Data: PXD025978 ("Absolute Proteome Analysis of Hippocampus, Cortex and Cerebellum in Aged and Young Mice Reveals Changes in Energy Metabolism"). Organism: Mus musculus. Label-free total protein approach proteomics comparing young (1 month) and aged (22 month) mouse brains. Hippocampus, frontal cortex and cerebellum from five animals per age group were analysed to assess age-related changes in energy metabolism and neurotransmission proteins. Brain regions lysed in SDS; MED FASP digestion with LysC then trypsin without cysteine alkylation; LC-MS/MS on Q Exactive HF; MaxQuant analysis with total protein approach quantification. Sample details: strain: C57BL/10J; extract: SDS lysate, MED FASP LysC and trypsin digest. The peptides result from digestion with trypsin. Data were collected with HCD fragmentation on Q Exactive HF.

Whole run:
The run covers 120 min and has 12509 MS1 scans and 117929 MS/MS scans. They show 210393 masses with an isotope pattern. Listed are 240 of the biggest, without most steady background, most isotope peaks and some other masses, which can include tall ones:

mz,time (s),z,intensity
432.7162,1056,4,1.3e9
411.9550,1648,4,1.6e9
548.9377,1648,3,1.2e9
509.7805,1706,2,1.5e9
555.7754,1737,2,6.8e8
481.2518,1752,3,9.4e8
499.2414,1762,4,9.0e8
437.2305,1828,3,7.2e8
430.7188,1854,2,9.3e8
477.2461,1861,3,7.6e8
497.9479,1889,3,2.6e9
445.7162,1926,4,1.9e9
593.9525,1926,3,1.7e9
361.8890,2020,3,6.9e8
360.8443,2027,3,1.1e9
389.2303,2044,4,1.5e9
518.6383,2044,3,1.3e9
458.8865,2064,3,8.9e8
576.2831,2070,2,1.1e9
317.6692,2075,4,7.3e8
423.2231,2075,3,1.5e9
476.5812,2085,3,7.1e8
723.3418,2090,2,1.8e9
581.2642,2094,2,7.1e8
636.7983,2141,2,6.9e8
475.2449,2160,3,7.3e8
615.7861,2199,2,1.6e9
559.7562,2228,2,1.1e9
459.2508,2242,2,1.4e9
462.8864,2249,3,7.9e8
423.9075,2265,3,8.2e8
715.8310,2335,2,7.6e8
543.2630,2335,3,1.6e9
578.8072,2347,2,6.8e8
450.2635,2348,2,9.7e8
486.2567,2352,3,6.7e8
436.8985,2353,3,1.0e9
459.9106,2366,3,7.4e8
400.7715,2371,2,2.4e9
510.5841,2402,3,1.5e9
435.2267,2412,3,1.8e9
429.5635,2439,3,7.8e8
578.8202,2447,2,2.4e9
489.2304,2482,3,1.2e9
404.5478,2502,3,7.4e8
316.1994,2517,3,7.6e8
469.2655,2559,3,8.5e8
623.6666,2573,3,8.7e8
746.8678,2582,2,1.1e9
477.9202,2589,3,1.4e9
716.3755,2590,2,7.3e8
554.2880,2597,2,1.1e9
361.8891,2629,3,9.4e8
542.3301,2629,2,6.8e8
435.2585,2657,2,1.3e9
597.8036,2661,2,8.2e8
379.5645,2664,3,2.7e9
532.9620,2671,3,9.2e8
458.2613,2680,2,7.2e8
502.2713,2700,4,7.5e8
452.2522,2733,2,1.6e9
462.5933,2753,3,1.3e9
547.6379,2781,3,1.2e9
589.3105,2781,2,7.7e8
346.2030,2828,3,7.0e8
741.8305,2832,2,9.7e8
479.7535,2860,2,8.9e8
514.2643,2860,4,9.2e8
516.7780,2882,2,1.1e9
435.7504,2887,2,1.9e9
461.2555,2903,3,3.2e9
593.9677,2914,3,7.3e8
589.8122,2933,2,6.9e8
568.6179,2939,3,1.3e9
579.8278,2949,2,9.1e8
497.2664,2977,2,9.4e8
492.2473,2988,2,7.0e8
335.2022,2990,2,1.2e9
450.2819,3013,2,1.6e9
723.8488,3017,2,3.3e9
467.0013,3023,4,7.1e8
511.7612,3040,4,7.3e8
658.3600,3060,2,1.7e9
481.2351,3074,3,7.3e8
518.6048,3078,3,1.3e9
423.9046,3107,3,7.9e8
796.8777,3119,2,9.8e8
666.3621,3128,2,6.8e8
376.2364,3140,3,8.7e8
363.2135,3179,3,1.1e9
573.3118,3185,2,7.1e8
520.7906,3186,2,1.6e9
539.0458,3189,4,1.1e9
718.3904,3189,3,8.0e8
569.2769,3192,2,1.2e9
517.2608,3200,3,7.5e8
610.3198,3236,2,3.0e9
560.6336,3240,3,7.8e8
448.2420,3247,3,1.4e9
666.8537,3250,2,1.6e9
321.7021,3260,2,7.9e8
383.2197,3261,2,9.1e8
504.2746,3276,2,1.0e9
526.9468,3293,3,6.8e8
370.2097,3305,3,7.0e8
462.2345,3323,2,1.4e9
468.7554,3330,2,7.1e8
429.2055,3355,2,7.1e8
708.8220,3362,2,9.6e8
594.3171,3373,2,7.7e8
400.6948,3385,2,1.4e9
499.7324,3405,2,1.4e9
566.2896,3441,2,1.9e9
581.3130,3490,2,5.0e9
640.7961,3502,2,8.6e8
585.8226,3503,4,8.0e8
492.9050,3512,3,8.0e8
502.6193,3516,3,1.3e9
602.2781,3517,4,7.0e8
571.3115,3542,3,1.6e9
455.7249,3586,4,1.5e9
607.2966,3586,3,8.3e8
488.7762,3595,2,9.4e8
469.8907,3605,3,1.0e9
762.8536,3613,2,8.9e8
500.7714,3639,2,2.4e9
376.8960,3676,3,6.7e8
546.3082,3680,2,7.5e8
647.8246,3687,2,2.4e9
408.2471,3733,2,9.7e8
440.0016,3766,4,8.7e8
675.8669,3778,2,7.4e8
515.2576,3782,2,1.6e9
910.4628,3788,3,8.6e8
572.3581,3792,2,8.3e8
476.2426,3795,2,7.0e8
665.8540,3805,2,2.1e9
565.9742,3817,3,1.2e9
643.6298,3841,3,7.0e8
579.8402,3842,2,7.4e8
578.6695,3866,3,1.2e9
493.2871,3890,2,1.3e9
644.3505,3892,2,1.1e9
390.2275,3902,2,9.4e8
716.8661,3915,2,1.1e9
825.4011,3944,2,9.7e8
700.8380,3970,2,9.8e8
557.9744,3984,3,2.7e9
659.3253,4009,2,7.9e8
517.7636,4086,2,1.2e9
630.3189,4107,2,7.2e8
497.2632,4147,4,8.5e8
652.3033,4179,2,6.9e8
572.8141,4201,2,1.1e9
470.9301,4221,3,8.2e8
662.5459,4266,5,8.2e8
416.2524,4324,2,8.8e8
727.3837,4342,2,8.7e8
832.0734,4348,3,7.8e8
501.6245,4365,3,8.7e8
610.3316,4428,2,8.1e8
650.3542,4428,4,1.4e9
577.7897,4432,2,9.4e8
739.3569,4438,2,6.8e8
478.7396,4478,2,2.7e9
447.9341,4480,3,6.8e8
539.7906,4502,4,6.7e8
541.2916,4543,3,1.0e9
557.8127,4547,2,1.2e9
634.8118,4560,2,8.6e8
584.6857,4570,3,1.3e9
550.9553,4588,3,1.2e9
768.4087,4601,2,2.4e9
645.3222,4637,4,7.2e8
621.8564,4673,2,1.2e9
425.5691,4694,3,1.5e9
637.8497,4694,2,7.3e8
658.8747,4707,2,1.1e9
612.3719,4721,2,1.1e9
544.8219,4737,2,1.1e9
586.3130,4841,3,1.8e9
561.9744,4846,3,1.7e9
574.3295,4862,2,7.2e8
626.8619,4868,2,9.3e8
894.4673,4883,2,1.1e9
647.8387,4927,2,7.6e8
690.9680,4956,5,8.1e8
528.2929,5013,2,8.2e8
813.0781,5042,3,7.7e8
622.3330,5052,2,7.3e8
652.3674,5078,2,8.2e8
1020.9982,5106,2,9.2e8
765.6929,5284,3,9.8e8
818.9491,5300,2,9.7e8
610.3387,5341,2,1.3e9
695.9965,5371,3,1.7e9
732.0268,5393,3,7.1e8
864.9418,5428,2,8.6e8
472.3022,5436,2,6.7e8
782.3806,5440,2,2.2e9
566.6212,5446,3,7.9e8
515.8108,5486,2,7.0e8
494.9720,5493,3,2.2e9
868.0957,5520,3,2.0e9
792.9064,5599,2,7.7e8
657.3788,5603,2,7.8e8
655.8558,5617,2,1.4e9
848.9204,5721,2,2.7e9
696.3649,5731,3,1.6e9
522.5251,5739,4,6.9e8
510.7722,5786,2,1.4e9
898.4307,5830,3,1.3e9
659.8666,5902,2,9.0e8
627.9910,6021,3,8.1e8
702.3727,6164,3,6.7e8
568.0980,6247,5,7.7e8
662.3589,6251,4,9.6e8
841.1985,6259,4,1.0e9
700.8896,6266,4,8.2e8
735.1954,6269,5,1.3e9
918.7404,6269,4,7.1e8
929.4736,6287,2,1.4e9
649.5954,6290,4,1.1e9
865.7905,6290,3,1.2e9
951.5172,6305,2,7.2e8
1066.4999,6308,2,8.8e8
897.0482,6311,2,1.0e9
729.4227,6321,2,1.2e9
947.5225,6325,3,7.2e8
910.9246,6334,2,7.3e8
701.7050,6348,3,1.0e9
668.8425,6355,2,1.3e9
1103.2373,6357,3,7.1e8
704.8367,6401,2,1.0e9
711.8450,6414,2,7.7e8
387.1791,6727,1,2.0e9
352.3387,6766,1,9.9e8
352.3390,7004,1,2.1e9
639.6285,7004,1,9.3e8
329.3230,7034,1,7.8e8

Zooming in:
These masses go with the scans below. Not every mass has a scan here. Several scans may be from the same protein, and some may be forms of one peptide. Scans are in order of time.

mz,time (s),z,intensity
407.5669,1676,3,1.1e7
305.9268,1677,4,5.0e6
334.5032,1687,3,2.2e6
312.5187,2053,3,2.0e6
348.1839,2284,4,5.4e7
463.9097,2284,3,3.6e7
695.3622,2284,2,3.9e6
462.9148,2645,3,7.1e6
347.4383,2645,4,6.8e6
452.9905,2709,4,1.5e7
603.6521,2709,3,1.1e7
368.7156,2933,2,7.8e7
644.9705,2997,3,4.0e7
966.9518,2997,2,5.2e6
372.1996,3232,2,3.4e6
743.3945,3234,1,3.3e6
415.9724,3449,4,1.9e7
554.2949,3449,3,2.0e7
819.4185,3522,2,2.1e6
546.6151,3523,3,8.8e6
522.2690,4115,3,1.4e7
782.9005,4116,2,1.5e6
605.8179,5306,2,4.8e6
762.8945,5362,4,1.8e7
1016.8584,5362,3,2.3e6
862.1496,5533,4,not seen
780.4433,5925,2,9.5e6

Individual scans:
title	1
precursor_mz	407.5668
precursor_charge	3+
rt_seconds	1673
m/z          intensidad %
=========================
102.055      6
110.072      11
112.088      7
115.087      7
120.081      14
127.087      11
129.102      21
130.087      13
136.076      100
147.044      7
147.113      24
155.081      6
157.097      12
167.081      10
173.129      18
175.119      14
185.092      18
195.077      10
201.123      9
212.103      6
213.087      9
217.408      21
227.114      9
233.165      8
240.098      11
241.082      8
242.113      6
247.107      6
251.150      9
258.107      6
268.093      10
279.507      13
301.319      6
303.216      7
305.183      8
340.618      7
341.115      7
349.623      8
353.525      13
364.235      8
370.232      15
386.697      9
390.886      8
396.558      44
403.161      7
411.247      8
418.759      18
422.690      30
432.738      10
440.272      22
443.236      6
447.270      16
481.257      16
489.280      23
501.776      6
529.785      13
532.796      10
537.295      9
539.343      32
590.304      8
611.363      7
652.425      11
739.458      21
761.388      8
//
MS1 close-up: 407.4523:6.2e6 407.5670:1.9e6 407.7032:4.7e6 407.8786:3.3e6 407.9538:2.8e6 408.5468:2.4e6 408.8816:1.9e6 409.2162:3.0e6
Leading candidate: SRLVSAFRER (probable)
Fragment assignments:
m/z 175.12: y1 +R
m/z 432.74: y7^2
m/z 489.28: y8^2 +L
m/z 443.24: y3-17
m/z 590.30: y4-17
m/z 227.11: b2-17
m/z 102.06: immonium E
m/z 112.09: immonium R-17
m/z 120.08: immonium F

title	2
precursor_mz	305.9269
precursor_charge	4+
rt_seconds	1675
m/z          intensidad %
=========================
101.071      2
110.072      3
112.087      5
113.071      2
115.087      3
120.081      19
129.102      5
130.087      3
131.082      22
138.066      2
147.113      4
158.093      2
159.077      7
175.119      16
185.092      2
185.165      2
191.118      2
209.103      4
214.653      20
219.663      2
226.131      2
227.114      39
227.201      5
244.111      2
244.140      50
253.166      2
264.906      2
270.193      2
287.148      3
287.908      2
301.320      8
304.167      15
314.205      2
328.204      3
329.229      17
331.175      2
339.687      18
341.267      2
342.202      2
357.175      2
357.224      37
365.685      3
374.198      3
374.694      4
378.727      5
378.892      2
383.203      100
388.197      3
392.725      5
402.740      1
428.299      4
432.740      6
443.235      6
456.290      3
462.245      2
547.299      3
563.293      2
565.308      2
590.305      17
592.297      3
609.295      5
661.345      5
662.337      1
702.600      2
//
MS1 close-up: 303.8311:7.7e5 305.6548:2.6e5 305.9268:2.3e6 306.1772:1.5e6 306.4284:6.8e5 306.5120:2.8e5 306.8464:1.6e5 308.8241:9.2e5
Leading candidate: SRLVSAFRER (secure)
Fragment assignments:
m/z 175.12: y1 +R
m/z 339.69: y5^2
m/z 383.20: y6^2 +S
m/z 432.74: y7^2 +V
m/z 244.14: b2 +SR
m/z 357.22: b3 +L
m/z 456.29: b4 +V
m/z 158.09: y1-17
m/z 443.24: y3-17
m/z 590.31: y4-17
m/z 661.35: y5-17
m/z 331.18: y5-17^2
m/z 374.20: y6-18^2
m/z 374.69: y6-17^2
m/z 226.13: b2-18
m/z 227.11: b2-17
m/z 329.23: a3
m/z 428.30: a4
m/z 131.08: internal SA-28
m/z 159.08: internal SA
m/z 270.19: internal RL
m/z 462.25: internal SAFR
m/z 112.09: immonium R-17
m/z 120.08: immonium F

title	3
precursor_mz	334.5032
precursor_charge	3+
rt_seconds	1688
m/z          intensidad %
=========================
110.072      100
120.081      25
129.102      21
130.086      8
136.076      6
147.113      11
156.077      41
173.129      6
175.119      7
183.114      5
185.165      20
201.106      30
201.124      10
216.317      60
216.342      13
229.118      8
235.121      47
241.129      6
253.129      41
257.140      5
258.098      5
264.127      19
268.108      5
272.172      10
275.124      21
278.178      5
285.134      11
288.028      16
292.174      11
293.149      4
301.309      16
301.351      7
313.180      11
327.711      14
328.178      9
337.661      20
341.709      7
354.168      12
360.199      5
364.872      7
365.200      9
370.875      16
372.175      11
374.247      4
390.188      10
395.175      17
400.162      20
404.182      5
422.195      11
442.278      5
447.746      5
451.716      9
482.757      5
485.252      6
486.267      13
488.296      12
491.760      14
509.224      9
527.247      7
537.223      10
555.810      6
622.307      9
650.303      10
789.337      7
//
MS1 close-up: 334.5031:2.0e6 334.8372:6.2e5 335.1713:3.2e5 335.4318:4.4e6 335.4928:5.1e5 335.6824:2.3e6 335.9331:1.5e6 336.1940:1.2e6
Leading candidate: VLDFHHPH (secure)
Fragment assignments:
m/z 156.08: y1 +H
m/z 253.13: y2 +P
m/z 390.19: y3 +H
m/z 527.25: y4 +H
m/z 264.13: y4^2
m/z 337.66: y5^2 +F
m/z 789.34: y6 +D
m/z 395.18: y6^2
m/z 451.72: y7^2 +L
m/z 235.12: y2-18
m/z 372.18: y3-18
m/z 185.17: a2
m/z 400.16: internal DFH
m/z 422.20: internal FHH
m/z 537.22: internal DFHH
m/z 110.07: immonium H
m/z 120.08: immonium F

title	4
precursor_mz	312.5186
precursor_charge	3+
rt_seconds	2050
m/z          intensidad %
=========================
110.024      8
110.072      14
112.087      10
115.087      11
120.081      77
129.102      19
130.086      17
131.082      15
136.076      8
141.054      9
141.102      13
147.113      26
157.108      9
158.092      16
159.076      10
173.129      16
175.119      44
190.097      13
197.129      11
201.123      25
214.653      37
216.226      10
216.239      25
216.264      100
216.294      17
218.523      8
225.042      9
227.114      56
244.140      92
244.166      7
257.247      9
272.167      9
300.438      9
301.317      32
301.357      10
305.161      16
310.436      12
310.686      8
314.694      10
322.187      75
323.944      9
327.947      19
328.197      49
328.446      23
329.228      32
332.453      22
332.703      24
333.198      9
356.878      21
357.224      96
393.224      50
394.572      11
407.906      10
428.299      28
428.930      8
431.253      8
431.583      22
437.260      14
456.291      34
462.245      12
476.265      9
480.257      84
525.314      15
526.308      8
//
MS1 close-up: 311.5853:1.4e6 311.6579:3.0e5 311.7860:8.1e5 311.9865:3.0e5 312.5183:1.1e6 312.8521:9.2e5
Relative to scan 2, the neutral mass is about 285.14 Da lighter. The peaks in common include that scan's b2, b3, b4 and y1.
Leading candidate: SRLVSAFR (secure)
Fragment assignments:
m/z 175.12: y1 +R
m/z 322.19: y2 +F
m/z 393.22: y3 +A
m/z 480.26: y4 +S
m/z 244.14: b2 +SR
m/z 357.22: b3 +L
m/z 456.29: b4 +V
m/z 272.17: b5^2 +S
m/z 157.11: y1-18
m/z 158.09: y1-17
m/z 305.16: y2-17
m/z 462.25: y4-18
m/z 227.11: b2-17
m/z 525.31: b5-18
m/z 329.23: a3
m/z 428.30: a4
m/z 131.08: internal SA-28
m/z 159.08: internal SA
m/z 112.09: immonium R-17
m/z 120.08: immonium F

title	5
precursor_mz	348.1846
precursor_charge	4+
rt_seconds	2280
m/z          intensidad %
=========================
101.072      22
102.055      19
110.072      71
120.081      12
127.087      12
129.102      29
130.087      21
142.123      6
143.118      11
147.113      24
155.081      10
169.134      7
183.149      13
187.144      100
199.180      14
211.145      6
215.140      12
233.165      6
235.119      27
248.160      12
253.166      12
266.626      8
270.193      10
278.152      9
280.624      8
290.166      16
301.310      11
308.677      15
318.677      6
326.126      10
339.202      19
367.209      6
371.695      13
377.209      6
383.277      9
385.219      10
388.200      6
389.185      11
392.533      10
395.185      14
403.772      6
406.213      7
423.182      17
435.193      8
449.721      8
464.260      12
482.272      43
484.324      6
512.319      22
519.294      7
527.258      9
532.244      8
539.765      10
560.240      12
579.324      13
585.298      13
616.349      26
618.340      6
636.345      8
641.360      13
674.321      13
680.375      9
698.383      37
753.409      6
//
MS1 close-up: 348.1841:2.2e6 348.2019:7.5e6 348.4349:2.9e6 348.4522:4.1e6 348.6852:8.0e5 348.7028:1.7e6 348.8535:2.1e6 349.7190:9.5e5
Leading candidate: TLPGMHHPIQMK (secure)
Fragment assignments:
m/z 147.11: y1 +K
m/z 278.15: y2 +M
m/z 406.21: y3 +Q
m/z 519.29: y4 +I
m/z 616.35: y5 +P
m/z 308.68: y5^2
m/z 753.41: y6 +H
m/z 377.21: y6^2
m/z 539.77: y9^2 +GMH
m/z 392.53: y10^3 +P
m/z 215.14: b2 +TL
m/z 129.10: y1-18
m/z 130.09: y1-17
m/z 388.20: y3-18
m/z 389.19: y3-17
m/z 187.14: a2
m/z 326.13: internal GMH
m/z 339.20: internal PIQ
m/z 423.18: internal PGMH
m/z 560.24: internal PGMHH
m/z 101.07: immonium Q
m/z 110.07: immonium H

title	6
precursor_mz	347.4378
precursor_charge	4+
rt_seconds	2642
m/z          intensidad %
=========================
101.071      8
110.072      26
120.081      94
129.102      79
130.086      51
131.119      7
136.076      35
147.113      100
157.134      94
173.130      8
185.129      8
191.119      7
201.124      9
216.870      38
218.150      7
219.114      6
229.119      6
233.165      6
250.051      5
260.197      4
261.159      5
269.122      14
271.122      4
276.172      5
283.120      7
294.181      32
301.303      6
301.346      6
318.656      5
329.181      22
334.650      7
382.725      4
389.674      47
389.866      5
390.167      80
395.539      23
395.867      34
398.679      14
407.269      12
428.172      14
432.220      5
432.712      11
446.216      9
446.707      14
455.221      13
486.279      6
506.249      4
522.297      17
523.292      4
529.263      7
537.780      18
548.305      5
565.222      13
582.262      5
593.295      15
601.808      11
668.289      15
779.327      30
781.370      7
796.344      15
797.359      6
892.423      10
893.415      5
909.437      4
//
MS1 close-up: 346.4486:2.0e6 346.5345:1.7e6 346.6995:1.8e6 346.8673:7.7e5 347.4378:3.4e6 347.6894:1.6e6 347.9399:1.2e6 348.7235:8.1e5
Leading candidate: AIQCGRHVDIFK (secure)
Fragment assignments:
m/z 147.11: y1 +K
m/z 294.18: y2 +F
m/z 407.27: y3 +I
m/z 522.30: y4 +D
m/z 486.28: y8^2
m/z 537.78: y9^2 +C
m/z 601.81: y10^2 +Q
m/z 185.13: b2 +AI
m/z 129.10: y1-18
m/z 130.09: y1-17
m/z 276.17: y2-18
m/z 529.26: y9-17^2
m/z 593.30: y10-17^2
m/z 157.13: a2
m/z 201.12: internal DI-28
m/z 229.12: internal DI
m/z 233.17: internal IF-28
m/z 261.16: internal IF
m/z 101.07: immonium Q
m/z 110.07: immonium H
m/z 120.08: immonium F

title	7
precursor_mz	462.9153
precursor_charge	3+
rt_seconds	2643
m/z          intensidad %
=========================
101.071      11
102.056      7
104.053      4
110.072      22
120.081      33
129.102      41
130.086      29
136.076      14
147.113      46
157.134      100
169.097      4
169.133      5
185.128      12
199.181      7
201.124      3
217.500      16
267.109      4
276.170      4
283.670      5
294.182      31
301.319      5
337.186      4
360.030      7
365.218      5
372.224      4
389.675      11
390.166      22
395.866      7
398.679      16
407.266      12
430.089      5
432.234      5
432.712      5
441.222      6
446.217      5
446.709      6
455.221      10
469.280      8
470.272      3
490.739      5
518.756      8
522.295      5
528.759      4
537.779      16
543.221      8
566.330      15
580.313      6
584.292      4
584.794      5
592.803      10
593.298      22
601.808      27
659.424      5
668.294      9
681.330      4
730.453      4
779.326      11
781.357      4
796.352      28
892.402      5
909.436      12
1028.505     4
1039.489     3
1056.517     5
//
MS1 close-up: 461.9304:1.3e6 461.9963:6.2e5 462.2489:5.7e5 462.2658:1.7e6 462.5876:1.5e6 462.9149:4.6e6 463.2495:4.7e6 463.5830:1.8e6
The same neutral mass as scan 6, in a different charge state and at about the same time. Recurring here: that scan's b2, y1, y2, y3, y4, y9^2 and y10^2.
Leading candidate: AIQCGRHVDIFK (secure)
Fragment assignments:
m/z 147.11: y1 +K
m/z 294.18: y2 +F
m/z 407.27: y3 +I
m/z 522.30: y4 +D
m/z 537.78: y9^2
m/z 601.81: y10^2 +Q
m/z 185.13: b2 +AI
m/z 490.74: b9^2
m/z 129.10: y1-18
m/z 130.09: y1-17
m/z 276.17: y2-18
m/z 592.80: y10-18^2
m/z 593.30: y10-17^2
m/z 157.13: a2
m/z 101.07: immonium Q
m/z 110.07: immonium H
m/z 120.08: immonium F

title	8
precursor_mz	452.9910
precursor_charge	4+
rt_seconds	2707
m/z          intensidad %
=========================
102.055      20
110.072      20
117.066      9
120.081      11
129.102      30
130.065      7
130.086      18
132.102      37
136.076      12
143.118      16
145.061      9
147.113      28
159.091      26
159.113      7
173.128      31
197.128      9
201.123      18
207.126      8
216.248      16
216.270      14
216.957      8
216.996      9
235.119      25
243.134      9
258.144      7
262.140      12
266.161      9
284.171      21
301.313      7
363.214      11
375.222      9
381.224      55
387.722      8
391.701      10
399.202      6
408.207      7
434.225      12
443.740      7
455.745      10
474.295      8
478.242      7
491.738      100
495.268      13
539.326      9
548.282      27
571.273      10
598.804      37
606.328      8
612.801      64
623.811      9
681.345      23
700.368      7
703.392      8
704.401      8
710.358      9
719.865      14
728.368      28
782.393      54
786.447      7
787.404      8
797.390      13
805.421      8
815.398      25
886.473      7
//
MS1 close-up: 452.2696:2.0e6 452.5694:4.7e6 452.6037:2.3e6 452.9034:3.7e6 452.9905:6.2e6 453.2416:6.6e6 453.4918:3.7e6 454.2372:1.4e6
Leading candidate: LSGIERANSVTWNPHK (secure)
Fragment assignments:
m/z 147.11: y1 +K
m/z 284.17: y2 +H
m/z 381.22: y3 +P
m/z 495.27: y4 +N
m/z 681.35: y5 +W
m/z 782.39: y6 +T
m/z 391.70: y6^2
m/z 719.87: y12^2
m/z 201.12: b2 +LS
m/z 258.14: b3 +G
m/z 129.10: y1-18
m/z 130.09: y1-17
m/z 266.16: y2-18
m/z 363.21: y3-18
m/z 478.24: y4-17
m/z 455.75: b9-18^2
m/z 173.13: a2
m/z 102.06: immonium E
m/z 110.07: immonium H
m/z 159.09: immonium W

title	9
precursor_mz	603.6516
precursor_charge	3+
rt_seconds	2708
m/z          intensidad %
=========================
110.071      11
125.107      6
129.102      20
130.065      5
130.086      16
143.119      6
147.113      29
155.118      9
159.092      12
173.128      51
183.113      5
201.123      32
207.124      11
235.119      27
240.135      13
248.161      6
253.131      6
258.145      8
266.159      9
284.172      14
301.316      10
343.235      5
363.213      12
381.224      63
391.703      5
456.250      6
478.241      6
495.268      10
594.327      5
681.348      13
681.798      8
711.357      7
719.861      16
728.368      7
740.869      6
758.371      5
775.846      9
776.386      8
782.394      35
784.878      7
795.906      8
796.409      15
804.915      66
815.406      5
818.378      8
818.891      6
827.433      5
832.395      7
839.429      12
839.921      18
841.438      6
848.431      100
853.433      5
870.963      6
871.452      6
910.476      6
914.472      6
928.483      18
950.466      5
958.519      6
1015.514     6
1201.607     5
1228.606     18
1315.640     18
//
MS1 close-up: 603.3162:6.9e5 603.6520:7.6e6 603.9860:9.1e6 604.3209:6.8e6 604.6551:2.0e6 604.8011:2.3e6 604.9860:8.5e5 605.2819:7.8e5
The same neutral mass as scan 8, at another charge and at about the same time. The peaks in common include that scan's y1, y2, y3, y4, y5, y6, y6^2 and y12^2.
Leading candidate: LSGIERANSVTWNPHK (secure)
Fragment assignments:
m/z 147.11: y1 +K
m/z 284.17: y2 +H
m/z 381.22: y3 +P
m/z 495.27: y4 +N
m/z 681.35: y5 +W
m/z 782.39: y6 +T
m/z 391.70: y6^2
m/z 719.86: y12^2
m/z 804.92: y14^2 +GI
m/z 848.43: y15^2 +S
m/z 201.12: b2 +LS
m/z 258.15: b3 +G
m/z 928.48: b9
m/z 129.10: y1-18
m/z 130.09: y1-17
m/z 266.16: y2-18
m/z 363.21: y3-18
m/z 478.24: y4-17
m/z 795.91: y14-18^2
m/z 796.41: y14-17^2
m/z 839.43: y15-18^2
m/z 839.92: y15-17^2
m/z 183.11: b2-18
m/z 240.14: b3-18
m/z 910.48: b9-18
m/z 173.13: a2
m/z 207.12: internal PH-28
m/z 235.12: internal PH
m/z 110.07: immonium H
m/z 159.09: immonium W

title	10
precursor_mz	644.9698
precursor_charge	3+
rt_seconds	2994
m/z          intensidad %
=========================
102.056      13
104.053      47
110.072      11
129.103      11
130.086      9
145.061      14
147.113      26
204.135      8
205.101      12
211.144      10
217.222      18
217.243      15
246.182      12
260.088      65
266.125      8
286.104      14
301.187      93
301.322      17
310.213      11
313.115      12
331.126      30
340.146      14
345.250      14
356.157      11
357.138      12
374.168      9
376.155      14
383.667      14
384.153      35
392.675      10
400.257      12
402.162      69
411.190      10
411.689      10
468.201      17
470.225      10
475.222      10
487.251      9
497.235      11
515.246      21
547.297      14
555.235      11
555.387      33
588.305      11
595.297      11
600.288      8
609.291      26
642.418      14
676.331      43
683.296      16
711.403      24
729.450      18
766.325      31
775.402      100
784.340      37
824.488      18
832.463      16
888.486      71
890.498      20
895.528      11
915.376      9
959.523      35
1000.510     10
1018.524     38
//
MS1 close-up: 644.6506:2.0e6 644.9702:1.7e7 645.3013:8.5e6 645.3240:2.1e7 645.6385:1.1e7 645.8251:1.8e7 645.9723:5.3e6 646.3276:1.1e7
Leading candidate: AMHQSQTMEGCSSPIVVK (secure)
Fragment assignments:
m/z 147.11: y1 +K
m/z 246.18: y2 +V
m/z 345.25: y3 +V
m/z 555.39: y5 +PI
m/z 642.42: y6 +S
m/z 729.45: y7 +S
m/z 832.46: y8 +C
m/z 1018.52: y10 +EG
m/z 340.15: b3 +AMH
m/z 468.20: b4 +Q
m/z 555.24: b5 +S
m/z 683.30: b6 +Q
m/z 784.34: b7 +T
m/z 392.68: b7^2
m/z 915.38: b8 +M
m/z 129.10: y1-18
m/z 130.09: y1-17
m/z 1000.51: y10-18
m/z 766.33: b7-18
m/z 383.67: b7-18^2
m/z 310.21: internal PIV
m/z 102.06: immonium E
m/z 104.05: immonium M
m/z 110.07: immonium H

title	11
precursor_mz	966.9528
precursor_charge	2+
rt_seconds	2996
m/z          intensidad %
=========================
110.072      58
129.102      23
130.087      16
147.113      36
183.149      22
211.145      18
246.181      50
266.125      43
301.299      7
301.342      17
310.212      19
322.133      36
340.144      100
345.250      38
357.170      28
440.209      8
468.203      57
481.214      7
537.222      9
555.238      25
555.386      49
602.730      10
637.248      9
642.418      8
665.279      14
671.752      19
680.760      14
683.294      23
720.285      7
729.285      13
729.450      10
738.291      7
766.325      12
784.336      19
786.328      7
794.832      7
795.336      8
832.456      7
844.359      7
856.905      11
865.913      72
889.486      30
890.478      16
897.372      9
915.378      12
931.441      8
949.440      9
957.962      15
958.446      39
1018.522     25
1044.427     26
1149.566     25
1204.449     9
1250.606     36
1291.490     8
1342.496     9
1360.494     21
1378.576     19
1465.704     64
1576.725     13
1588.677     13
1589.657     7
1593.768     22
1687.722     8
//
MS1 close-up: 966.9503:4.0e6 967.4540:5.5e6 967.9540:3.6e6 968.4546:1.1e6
Same neutral mass as scan 10, in a different charge state and at about the same time. Shared peaks include scan 10's y1, y2, y3, y5, y6, y7, y8 and y10.
Leading candidate: AMHQSQTMEGCSSPIVVK (secure)
Fragment assignments:
m/z 147.11: y1 +K
m/z 246.18: y2 +V
m/z 345.25: y3 +V
m/z 555.39: y5 +PI
m/z 642.42: y6 +S
m/z 729.45: y7 +S
m/z 832.46: y8 +C
m/z 889.49: y9 +G
m/z 1018.52: y10 +E
m/z 1149.57: y11 +M
m/z 1250.61: y12 +T
m/z 1465.70: y14 +SQ
m/z 1593.77: y15 +Q
m/z 865.91: y16^2 +H
m/z 931.44: y17^2 +M
m/z 340.14: b3 +AMH
m/z 468.20: b4 +Q
m/z 555.24: b5 +S
m/z 683.29: b6 +Q
m/z 784.34: b7 +T
m/z 915.38: b8 +M
m/z 1044.43: b9 +E
m/z 1204.45: b11 +GC
m/z 602.73: b11^2
m/z 1291.49: b12 +S
m/z 738.29: b14^2 +SP
m/z 794.83: b15^2 +I
m/z 1687.72: b16 +V
m/z 844.36: b16^2
m/z 129.10: y1-18
m/z 130.09: y1-17
m/z 1576.73: y15-17
m/z 856.91: y16-18^2
m/z 322.13: b3-18
m/z 537.22: b5-18
m/z 665.28: b6-18
m/z 766.33: b7-18
m/z 897.37: b8-18
m/z 637.25: b12-18^2
m/z 1360.49: b13-18
m/z 680.76: b13-18^2
m/z 729.29: b14-18^2
m/z 440.21: a4
m/z 958.45: precursor-17^2
m/z 183.15: internal PI-28
m/z 211.15: internal PI
m/z 266.13: internal HQ
m/z 310.21: internal PIV
m/z 481.21: internal HQSQ
m/z 110.07: immonium H
m/z 795.34: b15^2 iso1

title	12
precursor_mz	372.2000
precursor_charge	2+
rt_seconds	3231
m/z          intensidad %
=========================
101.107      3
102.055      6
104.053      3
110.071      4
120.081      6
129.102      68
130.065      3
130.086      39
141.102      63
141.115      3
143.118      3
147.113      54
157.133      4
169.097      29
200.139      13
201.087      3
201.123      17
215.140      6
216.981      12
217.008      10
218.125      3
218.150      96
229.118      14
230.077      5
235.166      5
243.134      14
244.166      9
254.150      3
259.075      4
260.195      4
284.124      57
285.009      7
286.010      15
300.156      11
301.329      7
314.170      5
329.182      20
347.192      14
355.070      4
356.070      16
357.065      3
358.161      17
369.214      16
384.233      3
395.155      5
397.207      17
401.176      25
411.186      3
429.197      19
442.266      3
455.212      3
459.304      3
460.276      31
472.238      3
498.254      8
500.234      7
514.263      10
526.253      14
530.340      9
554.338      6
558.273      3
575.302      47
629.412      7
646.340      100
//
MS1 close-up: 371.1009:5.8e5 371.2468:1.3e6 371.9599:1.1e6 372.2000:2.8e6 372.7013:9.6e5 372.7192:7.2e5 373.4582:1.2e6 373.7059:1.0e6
Leading candidate: PADLEAK (secure)
Fragment assignments:
m/z 147.11: y1 +K
m/z 218.15: y2 +A
m/z 347.19: y3 +E
m/z 460.28: y4 +L
m/z 575.30: y5 +D
m/z 646.34: y6 +A
m/z 169.10: b2 +PA
m/z 284.12: b3 +D
m/z 397.21: b4 +L
m/z 526.25: b5 +E
m/z 129.10: y1-18
m/z 130.09: y1-17
m/z 200.14: y2-18
m/z 201.12: y2-17
m/z 329.18: y3-18
m/z 442.27: y4-18
m/z 558.27: y5-17
m/z 141.10: a2
m/z 369.21: a4
m/z 498.25: a5
m/z 201.09: internal EA
m/z 215.14: internal LE-28
m/z 229.12: internal DL
m/z 243.13: internal LE
m/z 300.16: internal ADL
m/z 314.17: internal LEA
m/z 358.16: internal DLE
m/z 429.20: internal ADLE
m/z 101.11: immonium K
m/z 102.06: immonium E

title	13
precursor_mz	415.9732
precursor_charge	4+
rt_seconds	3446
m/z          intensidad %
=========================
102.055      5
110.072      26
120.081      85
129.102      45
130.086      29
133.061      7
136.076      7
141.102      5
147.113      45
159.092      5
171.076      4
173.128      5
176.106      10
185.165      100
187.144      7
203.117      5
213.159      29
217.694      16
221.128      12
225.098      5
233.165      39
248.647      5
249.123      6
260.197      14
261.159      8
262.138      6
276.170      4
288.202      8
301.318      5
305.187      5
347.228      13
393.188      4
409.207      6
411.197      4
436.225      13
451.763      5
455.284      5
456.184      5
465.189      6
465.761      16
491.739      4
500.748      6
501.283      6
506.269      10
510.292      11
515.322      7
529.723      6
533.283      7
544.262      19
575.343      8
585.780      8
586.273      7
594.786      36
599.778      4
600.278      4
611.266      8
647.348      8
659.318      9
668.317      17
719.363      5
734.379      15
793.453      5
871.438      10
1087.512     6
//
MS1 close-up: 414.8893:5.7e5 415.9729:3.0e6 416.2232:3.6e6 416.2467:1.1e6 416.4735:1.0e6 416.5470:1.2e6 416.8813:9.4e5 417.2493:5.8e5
Leading candidate: LVLFTSEHSHYSIK (secure)
Fragment assignments:
m/z 147.11: y1 +K
m/z 260.20: y2 +I
m/z 347.23: y3 +S
m/z 510.29: y4 +Y
m/z 647.35: y5 +H
m/z 734.38: y6 +S
m/z 871.44: y7 +H
m/z 436.23: y7^2
m/z 500.75: y8^2 +E
m/z 1087.51: y9 +S
m/z 544.26: y9^2
m/z 594.79: y10^2 +T
m/z 668.32: y11^2 +F
m/z 213.16: b2 +LV
m/z 129.10: y1-18
m/z 130.09: y1-17
m/z 491.74: y8-18^2
m/z 585.78: y10-18^2
m/z 586.27: y10-17^2
m/z 659.32: y11-18^2
m/z 185.17: a2
m/z 221.13: internal FT-28
m/z 225.10: internal HS
m/z 233.17: internal LF-28
m/z 249.12: internal FT
m/z 261.16: internal LF
m/z 102.06: immonium E
m/z 110.07: immonium H
m/z 120.08: immonium F
m/z 136.08: immonium Y

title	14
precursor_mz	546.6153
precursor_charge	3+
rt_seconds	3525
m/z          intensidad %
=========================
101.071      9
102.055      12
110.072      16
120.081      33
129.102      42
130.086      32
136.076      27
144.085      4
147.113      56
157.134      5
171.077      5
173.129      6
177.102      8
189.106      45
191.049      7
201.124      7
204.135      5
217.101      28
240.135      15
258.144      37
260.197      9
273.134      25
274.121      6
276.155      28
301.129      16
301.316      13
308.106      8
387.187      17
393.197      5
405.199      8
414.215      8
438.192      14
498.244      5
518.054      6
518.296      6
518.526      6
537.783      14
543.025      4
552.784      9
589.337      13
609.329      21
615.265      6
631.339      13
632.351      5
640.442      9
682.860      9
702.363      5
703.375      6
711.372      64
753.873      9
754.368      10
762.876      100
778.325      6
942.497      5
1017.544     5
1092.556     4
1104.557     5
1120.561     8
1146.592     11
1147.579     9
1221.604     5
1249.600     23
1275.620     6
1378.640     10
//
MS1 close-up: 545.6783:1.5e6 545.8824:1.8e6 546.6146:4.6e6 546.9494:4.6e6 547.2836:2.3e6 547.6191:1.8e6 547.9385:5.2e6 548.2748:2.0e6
Leading candidate: ICGFLQRTNSLEEK (secure)
Fragment assignments:
m/z 147.11: y1 +K
m/z 276.16: y2 +E
m/z 405.20: y3 +E
m/z 1104.56: y9
m/z 552.78: y9^2
m/z 609.33: y10^2 +L
m/z 682.86: y11^2 +F
m/z 711.37: y12^2 +G
m/z 762.88: y13^2 +C
m/z 217.10: b2 +IC
m/z 274.12: b3 +G
m/z 1120.56: b10
m/z 129.10: y1-18
m/z 130.09: y1-17
m/z 258.14: y2-18
m/z 387.19: y3-18
m/z 702.36: y12-18^2
m/z 753.87: y13-18^2
m/z 754.37: y13-17^2
m/z 189.11: a2
m/z 1092.56: a10
m/z 173.13: internal SL-28
m/z 201.12: internal SL
m/z 308.11: internal CGF
m/z 101.07: immonium Q
m/z 102.06: immonium E
m/z 120.08: immonium F

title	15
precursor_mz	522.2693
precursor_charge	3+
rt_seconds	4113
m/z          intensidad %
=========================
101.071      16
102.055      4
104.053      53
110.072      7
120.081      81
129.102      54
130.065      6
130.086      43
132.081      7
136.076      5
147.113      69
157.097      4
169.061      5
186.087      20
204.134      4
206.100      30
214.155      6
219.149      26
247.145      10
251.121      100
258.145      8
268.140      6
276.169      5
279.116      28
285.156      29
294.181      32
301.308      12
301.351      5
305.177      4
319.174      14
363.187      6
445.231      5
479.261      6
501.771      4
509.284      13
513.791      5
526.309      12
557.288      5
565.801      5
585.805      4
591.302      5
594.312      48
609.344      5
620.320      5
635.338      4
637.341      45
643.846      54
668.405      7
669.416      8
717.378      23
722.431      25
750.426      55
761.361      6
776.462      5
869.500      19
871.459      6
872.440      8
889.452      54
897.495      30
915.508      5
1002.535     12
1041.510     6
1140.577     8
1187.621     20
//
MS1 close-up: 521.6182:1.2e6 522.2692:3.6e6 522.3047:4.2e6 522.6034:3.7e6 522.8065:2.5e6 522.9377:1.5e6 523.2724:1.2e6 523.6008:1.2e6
Leading candidate: MFVGQIPRSWSEK (secure)
Fragment assignments:
m/z 147.11: y1 +K
m/z 363.19: y3 +SE
m/z 889.45: y7
m/z 445.23: y7^2
m/z 1002.54: y8 +I
m/z 501.77: y8^2
m/z 565.80: y9^2 +Q
m/z 1187.62: y10 +G
m/z 594.31: y10^2
m/z 643.85: y11^2 +V
m/z 717.38: y12^2 +F
m/z 279.12: b2 +MF
m/z 129.10: y1-18
m/z 130.09: y1-17
m/z 258.15: y2-18
m/z 130.07: y2-17^2
m/z 557.29: y9-17^2
m/z 635.34: y11-17^2
m/z 251.12: a2
m/z 157.10: internal VG
m/z 186.09: internal GQ
m/z 219.15: internal FV-28
m/z 247.15: internal FV
m/z 285.16: internal VGQ
m/z 101.07: immonium Q
m/z 102.06: immonium E
m/z 104.05: immonium M
m/z 120.08: immonium F

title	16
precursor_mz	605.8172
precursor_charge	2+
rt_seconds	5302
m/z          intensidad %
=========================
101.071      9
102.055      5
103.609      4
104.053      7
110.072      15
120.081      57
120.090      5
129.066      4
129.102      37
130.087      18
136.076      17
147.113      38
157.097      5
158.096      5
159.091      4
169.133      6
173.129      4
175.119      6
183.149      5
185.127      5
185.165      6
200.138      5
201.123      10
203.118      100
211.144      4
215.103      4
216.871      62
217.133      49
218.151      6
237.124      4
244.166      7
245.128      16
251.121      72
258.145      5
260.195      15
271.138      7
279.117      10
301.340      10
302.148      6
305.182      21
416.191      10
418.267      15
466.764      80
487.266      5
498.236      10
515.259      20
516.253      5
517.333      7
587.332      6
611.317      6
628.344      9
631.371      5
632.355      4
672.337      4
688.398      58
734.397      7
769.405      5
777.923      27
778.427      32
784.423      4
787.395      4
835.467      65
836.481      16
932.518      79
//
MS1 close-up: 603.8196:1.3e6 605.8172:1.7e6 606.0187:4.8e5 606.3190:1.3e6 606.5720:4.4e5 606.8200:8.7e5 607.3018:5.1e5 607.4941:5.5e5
Leading candidate: FMPFGNVISAK (secure)
Fragment assignments:
m/z 147.11: y1 +K
m/z 218.15: y2 +A
m/z 305.18: y3 +S
m/z 418.27: y4 +I
m/z 517.33: y5 +V
m/z 631.37: y6 +N
m/z 688.40: y7 +G
m/z 835.47: y8 +F
m/z 932.52: y9 +P
m/z 466.76: y9^2
m/z 279.12: b2 +FM
m/z 129.10: y1-18
m/z 130.09: y1-17
m/z 200.14: y2-18
m/z 201.12: y2-17
m/z 251.12: a2
m/z 217.13: internal PF-28
m/z 245.13: internal PF
m/z 271.14: internal GNV
m/z 302.15: internal PFG
m/z 416.19: internal PFGN
m/z 515.26: internal PFGNV
m/z 628.34: internal PFGNVI
m/z 104.05: immonium M
m/z 120.08: immonium F

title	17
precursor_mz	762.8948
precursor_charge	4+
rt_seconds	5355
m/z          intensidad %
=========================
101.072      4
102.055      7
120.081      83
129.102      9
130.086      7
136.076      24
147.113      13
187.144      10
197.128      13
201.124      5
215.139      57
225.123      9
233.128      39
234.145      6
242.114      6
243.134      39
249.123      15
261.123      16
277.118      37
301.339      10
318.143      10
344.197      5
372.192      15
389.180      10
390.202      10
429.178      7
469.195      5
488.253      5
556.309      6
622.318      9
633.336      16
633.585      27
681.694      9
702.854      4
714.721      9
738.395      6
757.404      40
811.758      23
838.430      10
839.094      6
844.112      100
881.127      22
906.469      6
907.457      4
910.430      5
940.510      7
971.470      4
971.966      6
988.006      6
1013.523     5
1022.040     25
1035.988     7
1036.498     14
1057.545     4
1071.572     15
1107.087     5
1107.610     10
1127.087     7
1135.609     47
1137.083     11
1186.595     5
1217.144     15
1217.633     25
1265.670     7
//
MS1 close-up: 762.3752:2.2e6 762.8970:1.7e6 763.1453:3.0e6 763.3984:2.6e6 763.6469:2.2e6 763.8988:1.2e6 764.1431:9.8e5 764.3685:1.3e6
Leading candidate: ELFEPYGAVYQINVLRDRSQNPPQSK (probable)
Fragment assignments:
m/z 147.11: y1 +K
m/z 234.15: y2 +S
m/z 556.31: y5 +PPQ
m/z 940.51: y16^2
m/z 1022.04: y17^2 +Y
m/z 681.69: y17^3
m/z 1071.57: y18^2 +V
m/z 714.72: y18^3
m/z 1107.09: y19^2 +A
m/z 738.40: y19^3
m/z 1135.61: y20^2 +G
m/z 757.40: y20^3
m/z 1217.14: y21^2 +Y
m/z 811.76: y21^3
m/z 1265.67: y22^2 +P
m/z 844.11: y22^3
m/z 243.13: b2 +EL
m/z 390.20: b3 +F
m/z 129.10: y1-18
m/z 130.09: y1-17
m/z 344.20: y3-18
m/z 1013.52: y17-17^2
m/z 1127.09: y20-17^2
m/z 225.12: b2-18
m/z 372.19: b3-18
m/z 102.06: a1
m/z 215.14: a2
m/z 233.13: internal PY-28
m/z 249.12: internal FE-28
m/z 261.12: internal PY
m/z 277.12: internal FE
m/z 318.14: internal PYG
m/z 389.18: internal PYGA
m/z 488.25: internal PYGAV
m/z 101.07: immonium Q
m/z 120.08: immonium F
m/z 136.08: immonium Y

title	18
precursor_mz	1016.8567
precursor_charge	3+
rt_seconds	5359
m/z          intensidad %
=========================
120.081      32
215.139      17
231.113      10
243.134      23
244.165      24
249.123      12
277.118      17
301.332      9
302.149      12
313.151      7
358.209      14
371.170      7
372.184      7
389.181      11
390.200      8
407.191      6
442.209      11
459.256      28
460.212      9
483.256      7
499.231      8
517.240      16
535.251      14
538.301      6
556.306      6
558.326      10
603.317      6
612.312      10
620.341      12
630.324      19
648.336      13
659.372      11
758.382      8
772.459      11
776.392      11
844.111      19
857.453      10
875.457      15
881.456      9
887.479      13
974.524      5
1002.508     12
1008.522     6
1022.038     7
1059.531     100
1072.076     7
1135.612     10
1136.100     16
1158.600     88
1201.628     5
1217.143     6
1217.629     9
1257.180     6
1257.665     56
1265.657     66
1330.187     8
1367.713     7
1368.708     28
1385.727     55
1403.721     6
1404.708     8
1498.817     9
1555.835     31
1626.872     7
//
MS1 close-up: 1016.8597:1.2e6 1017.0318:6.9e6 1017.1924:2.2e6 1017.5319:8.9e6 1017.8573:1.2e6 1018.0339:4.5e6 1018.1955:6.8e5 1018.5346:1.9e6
The same neutral mass as scan 17, at another charge and at about the same time. Shared peaks include scan 17's b2, b3, y5, y17^2, y20^2, y21^2 and y22^2.
Leading candidate: ELFEPYGAVYQINVLRDRSQNPPQSK (probable)
Fragment assignments:
m/z 459.26: y4
m/z 556.31: y5 +P
m/z 1022.04: y17^2
m/z 1135.61: y20^2 +GAV
m/z 1217.14: y21^2 +Y
m/z 1265.66: y22^2 +P
m/z 1330.19: y23^2 +E
m/z 1403.72: y24^2 +F
m/z 243.13: b2 +EL
m/z 390.20: b3 +F
m/z 538.30: y5-18
m/z 648.34: y11-17^2
m/z 215.14: a2
m/z 313.15: internal PQS
m/z 389.18: internal PYGA
m/z 120.08: immonium F

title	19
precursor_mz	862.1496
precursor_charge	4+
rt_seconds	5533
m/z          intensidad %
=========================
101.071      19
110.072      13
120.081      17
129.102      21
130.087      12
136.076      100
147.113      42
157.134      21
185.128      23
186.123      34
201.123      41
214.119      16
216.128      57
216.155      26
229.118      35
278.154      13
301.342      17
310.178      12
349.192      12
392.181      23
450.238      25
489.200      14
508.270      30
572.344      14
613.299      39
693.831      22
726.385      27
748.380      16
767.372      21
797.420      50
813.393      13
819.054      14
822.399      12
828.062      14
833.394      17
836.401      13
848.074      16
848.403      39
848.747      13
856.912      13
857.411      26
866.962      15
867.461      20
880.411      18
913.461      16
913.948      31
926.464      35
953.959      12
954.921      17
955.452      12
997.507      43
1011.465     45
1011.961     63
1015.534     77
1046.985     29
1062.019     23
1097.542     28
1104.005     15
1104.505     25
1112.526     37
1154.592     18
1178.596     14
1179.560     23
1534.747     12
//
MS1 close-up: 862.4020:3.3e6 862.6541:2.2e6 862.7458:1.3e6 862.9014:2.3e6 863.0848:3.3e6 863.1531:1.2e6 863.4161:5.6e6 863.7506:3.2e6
Leading candidate: unassigned

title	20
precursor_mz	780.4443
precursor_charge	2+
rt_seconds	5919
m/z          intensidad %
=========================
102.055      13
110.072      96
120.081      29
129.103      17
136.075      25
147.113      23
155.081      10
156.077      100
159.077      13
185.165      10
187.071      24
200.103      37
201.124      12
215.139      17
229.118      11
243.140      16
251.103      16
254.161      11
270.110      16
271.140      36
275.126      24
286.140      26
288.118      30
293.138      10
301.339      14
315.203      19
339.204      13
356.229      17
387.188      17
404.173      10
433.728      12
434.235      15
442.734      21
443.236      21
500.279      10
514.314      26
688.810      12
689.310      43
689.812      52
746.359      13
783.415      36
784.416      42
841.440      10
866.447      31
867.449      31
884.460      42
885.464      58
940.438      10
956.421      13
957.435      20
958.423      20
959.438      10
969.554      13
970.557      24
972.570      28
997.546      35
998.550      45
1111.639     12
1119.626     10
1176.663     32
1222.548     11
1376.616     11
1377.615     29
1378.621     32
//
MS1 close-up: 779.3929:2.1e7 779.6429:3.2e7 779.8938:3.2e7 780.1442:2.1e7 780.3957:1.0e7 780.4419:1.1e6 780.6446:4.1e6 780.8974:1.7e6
Leading candidate: AGAALGFGTDNVILIK (probable)
Fragment assignments:
m/z 147.11: y1 +K
m/z 972.57: y9
m/z 1176.66: y11 +GF
m/z 200.10: b3 +AGA
m/z 271.14: b4 +A
m/z 129.10: y1-18
m/z 957.44: b11-18
m/z 958.42: b11-17
m/z 120.08: immonium F

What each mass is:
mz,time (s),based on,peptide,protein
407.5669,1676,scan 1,SRLVSAFRER,Gad1
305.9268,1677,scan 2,SRLVSAFRER,Gad1
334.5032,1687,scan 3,VLDFHHPH,Gad1
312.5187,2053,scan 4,SRLVSAFR,Gad1
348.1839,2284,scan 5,TLPGMHHPIQMK,Celf2
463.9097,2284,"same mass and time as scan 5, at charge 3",TLPGMHHPIQMK,Celf2
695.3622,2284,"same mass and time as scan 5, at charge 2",TLPGMHHPIQMK,Celf2
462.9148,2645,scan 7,AIQCGRHVDIFK,Gad1
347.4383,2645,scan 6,AIQCGRHVDIFK,Gad1
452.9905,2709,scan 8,LSGIERANSVTWNPHK,Gad1
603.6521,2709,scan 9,LSGIERANSVTWNPHK,Gad1
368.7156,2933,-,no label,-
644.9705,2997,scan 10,AMHQSQTMEGCSSPIVVK,Celf2
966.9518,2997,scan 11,AMHQSQTMEGCSSPIVVK,Celf2
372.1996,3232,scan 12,PADLEAK,Gad1
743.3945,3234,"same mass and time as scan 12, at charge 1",PADLEAK,Gad1
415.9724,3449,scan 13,LVLFTSEHSHYSIK,Gad1
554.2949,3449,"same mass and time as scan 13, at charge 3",LVLFTSEHSHYSIK,Gad1
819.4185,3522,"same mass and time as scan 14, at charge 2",ICGFLQRTNSLEEK,Gad1
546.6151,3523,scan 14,ICGFLQRTNSLEEK,Gad1
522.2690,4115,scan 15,MFVGQIPRSWSEK,Celf2
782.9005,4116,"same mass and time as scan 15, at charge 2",MFVGQIPRSWSEK,Celf2
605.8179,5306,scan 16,FMPFGNVISAK,Celf2
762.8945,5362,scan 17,ELFEPYGAVYQINVLRDRSQNPPQSK,Celf2
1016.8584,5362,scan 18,ELFEPYGAVYQINVLRDRSQNPPQSK,Celf2
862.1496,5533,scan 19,no label,-
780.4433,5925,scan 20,AGAALGFGTDNVILIK,Gad1

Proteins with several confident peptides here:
- Scans 1, 2, 3, 4, 6, 7, 8, 9, 12, 13, 14 and 20: 9 peptides of Glutamate decarboxylase 1 (Gad1, P48318). These scans cover residues 46-69, 137-144, 281-294, 296-311, 320-326, 389-404 and 451-462 of its 593 residues.
- Scans 5, 10, 11, 15, 16, 17 and 18: 5 peptides of CUGBP Elav-like family member 2 (Celf2, Q9Z0H4). These scans cover residues 42-54, 58-83, 108-119, 191-208 and 443-453 of its 508 residues.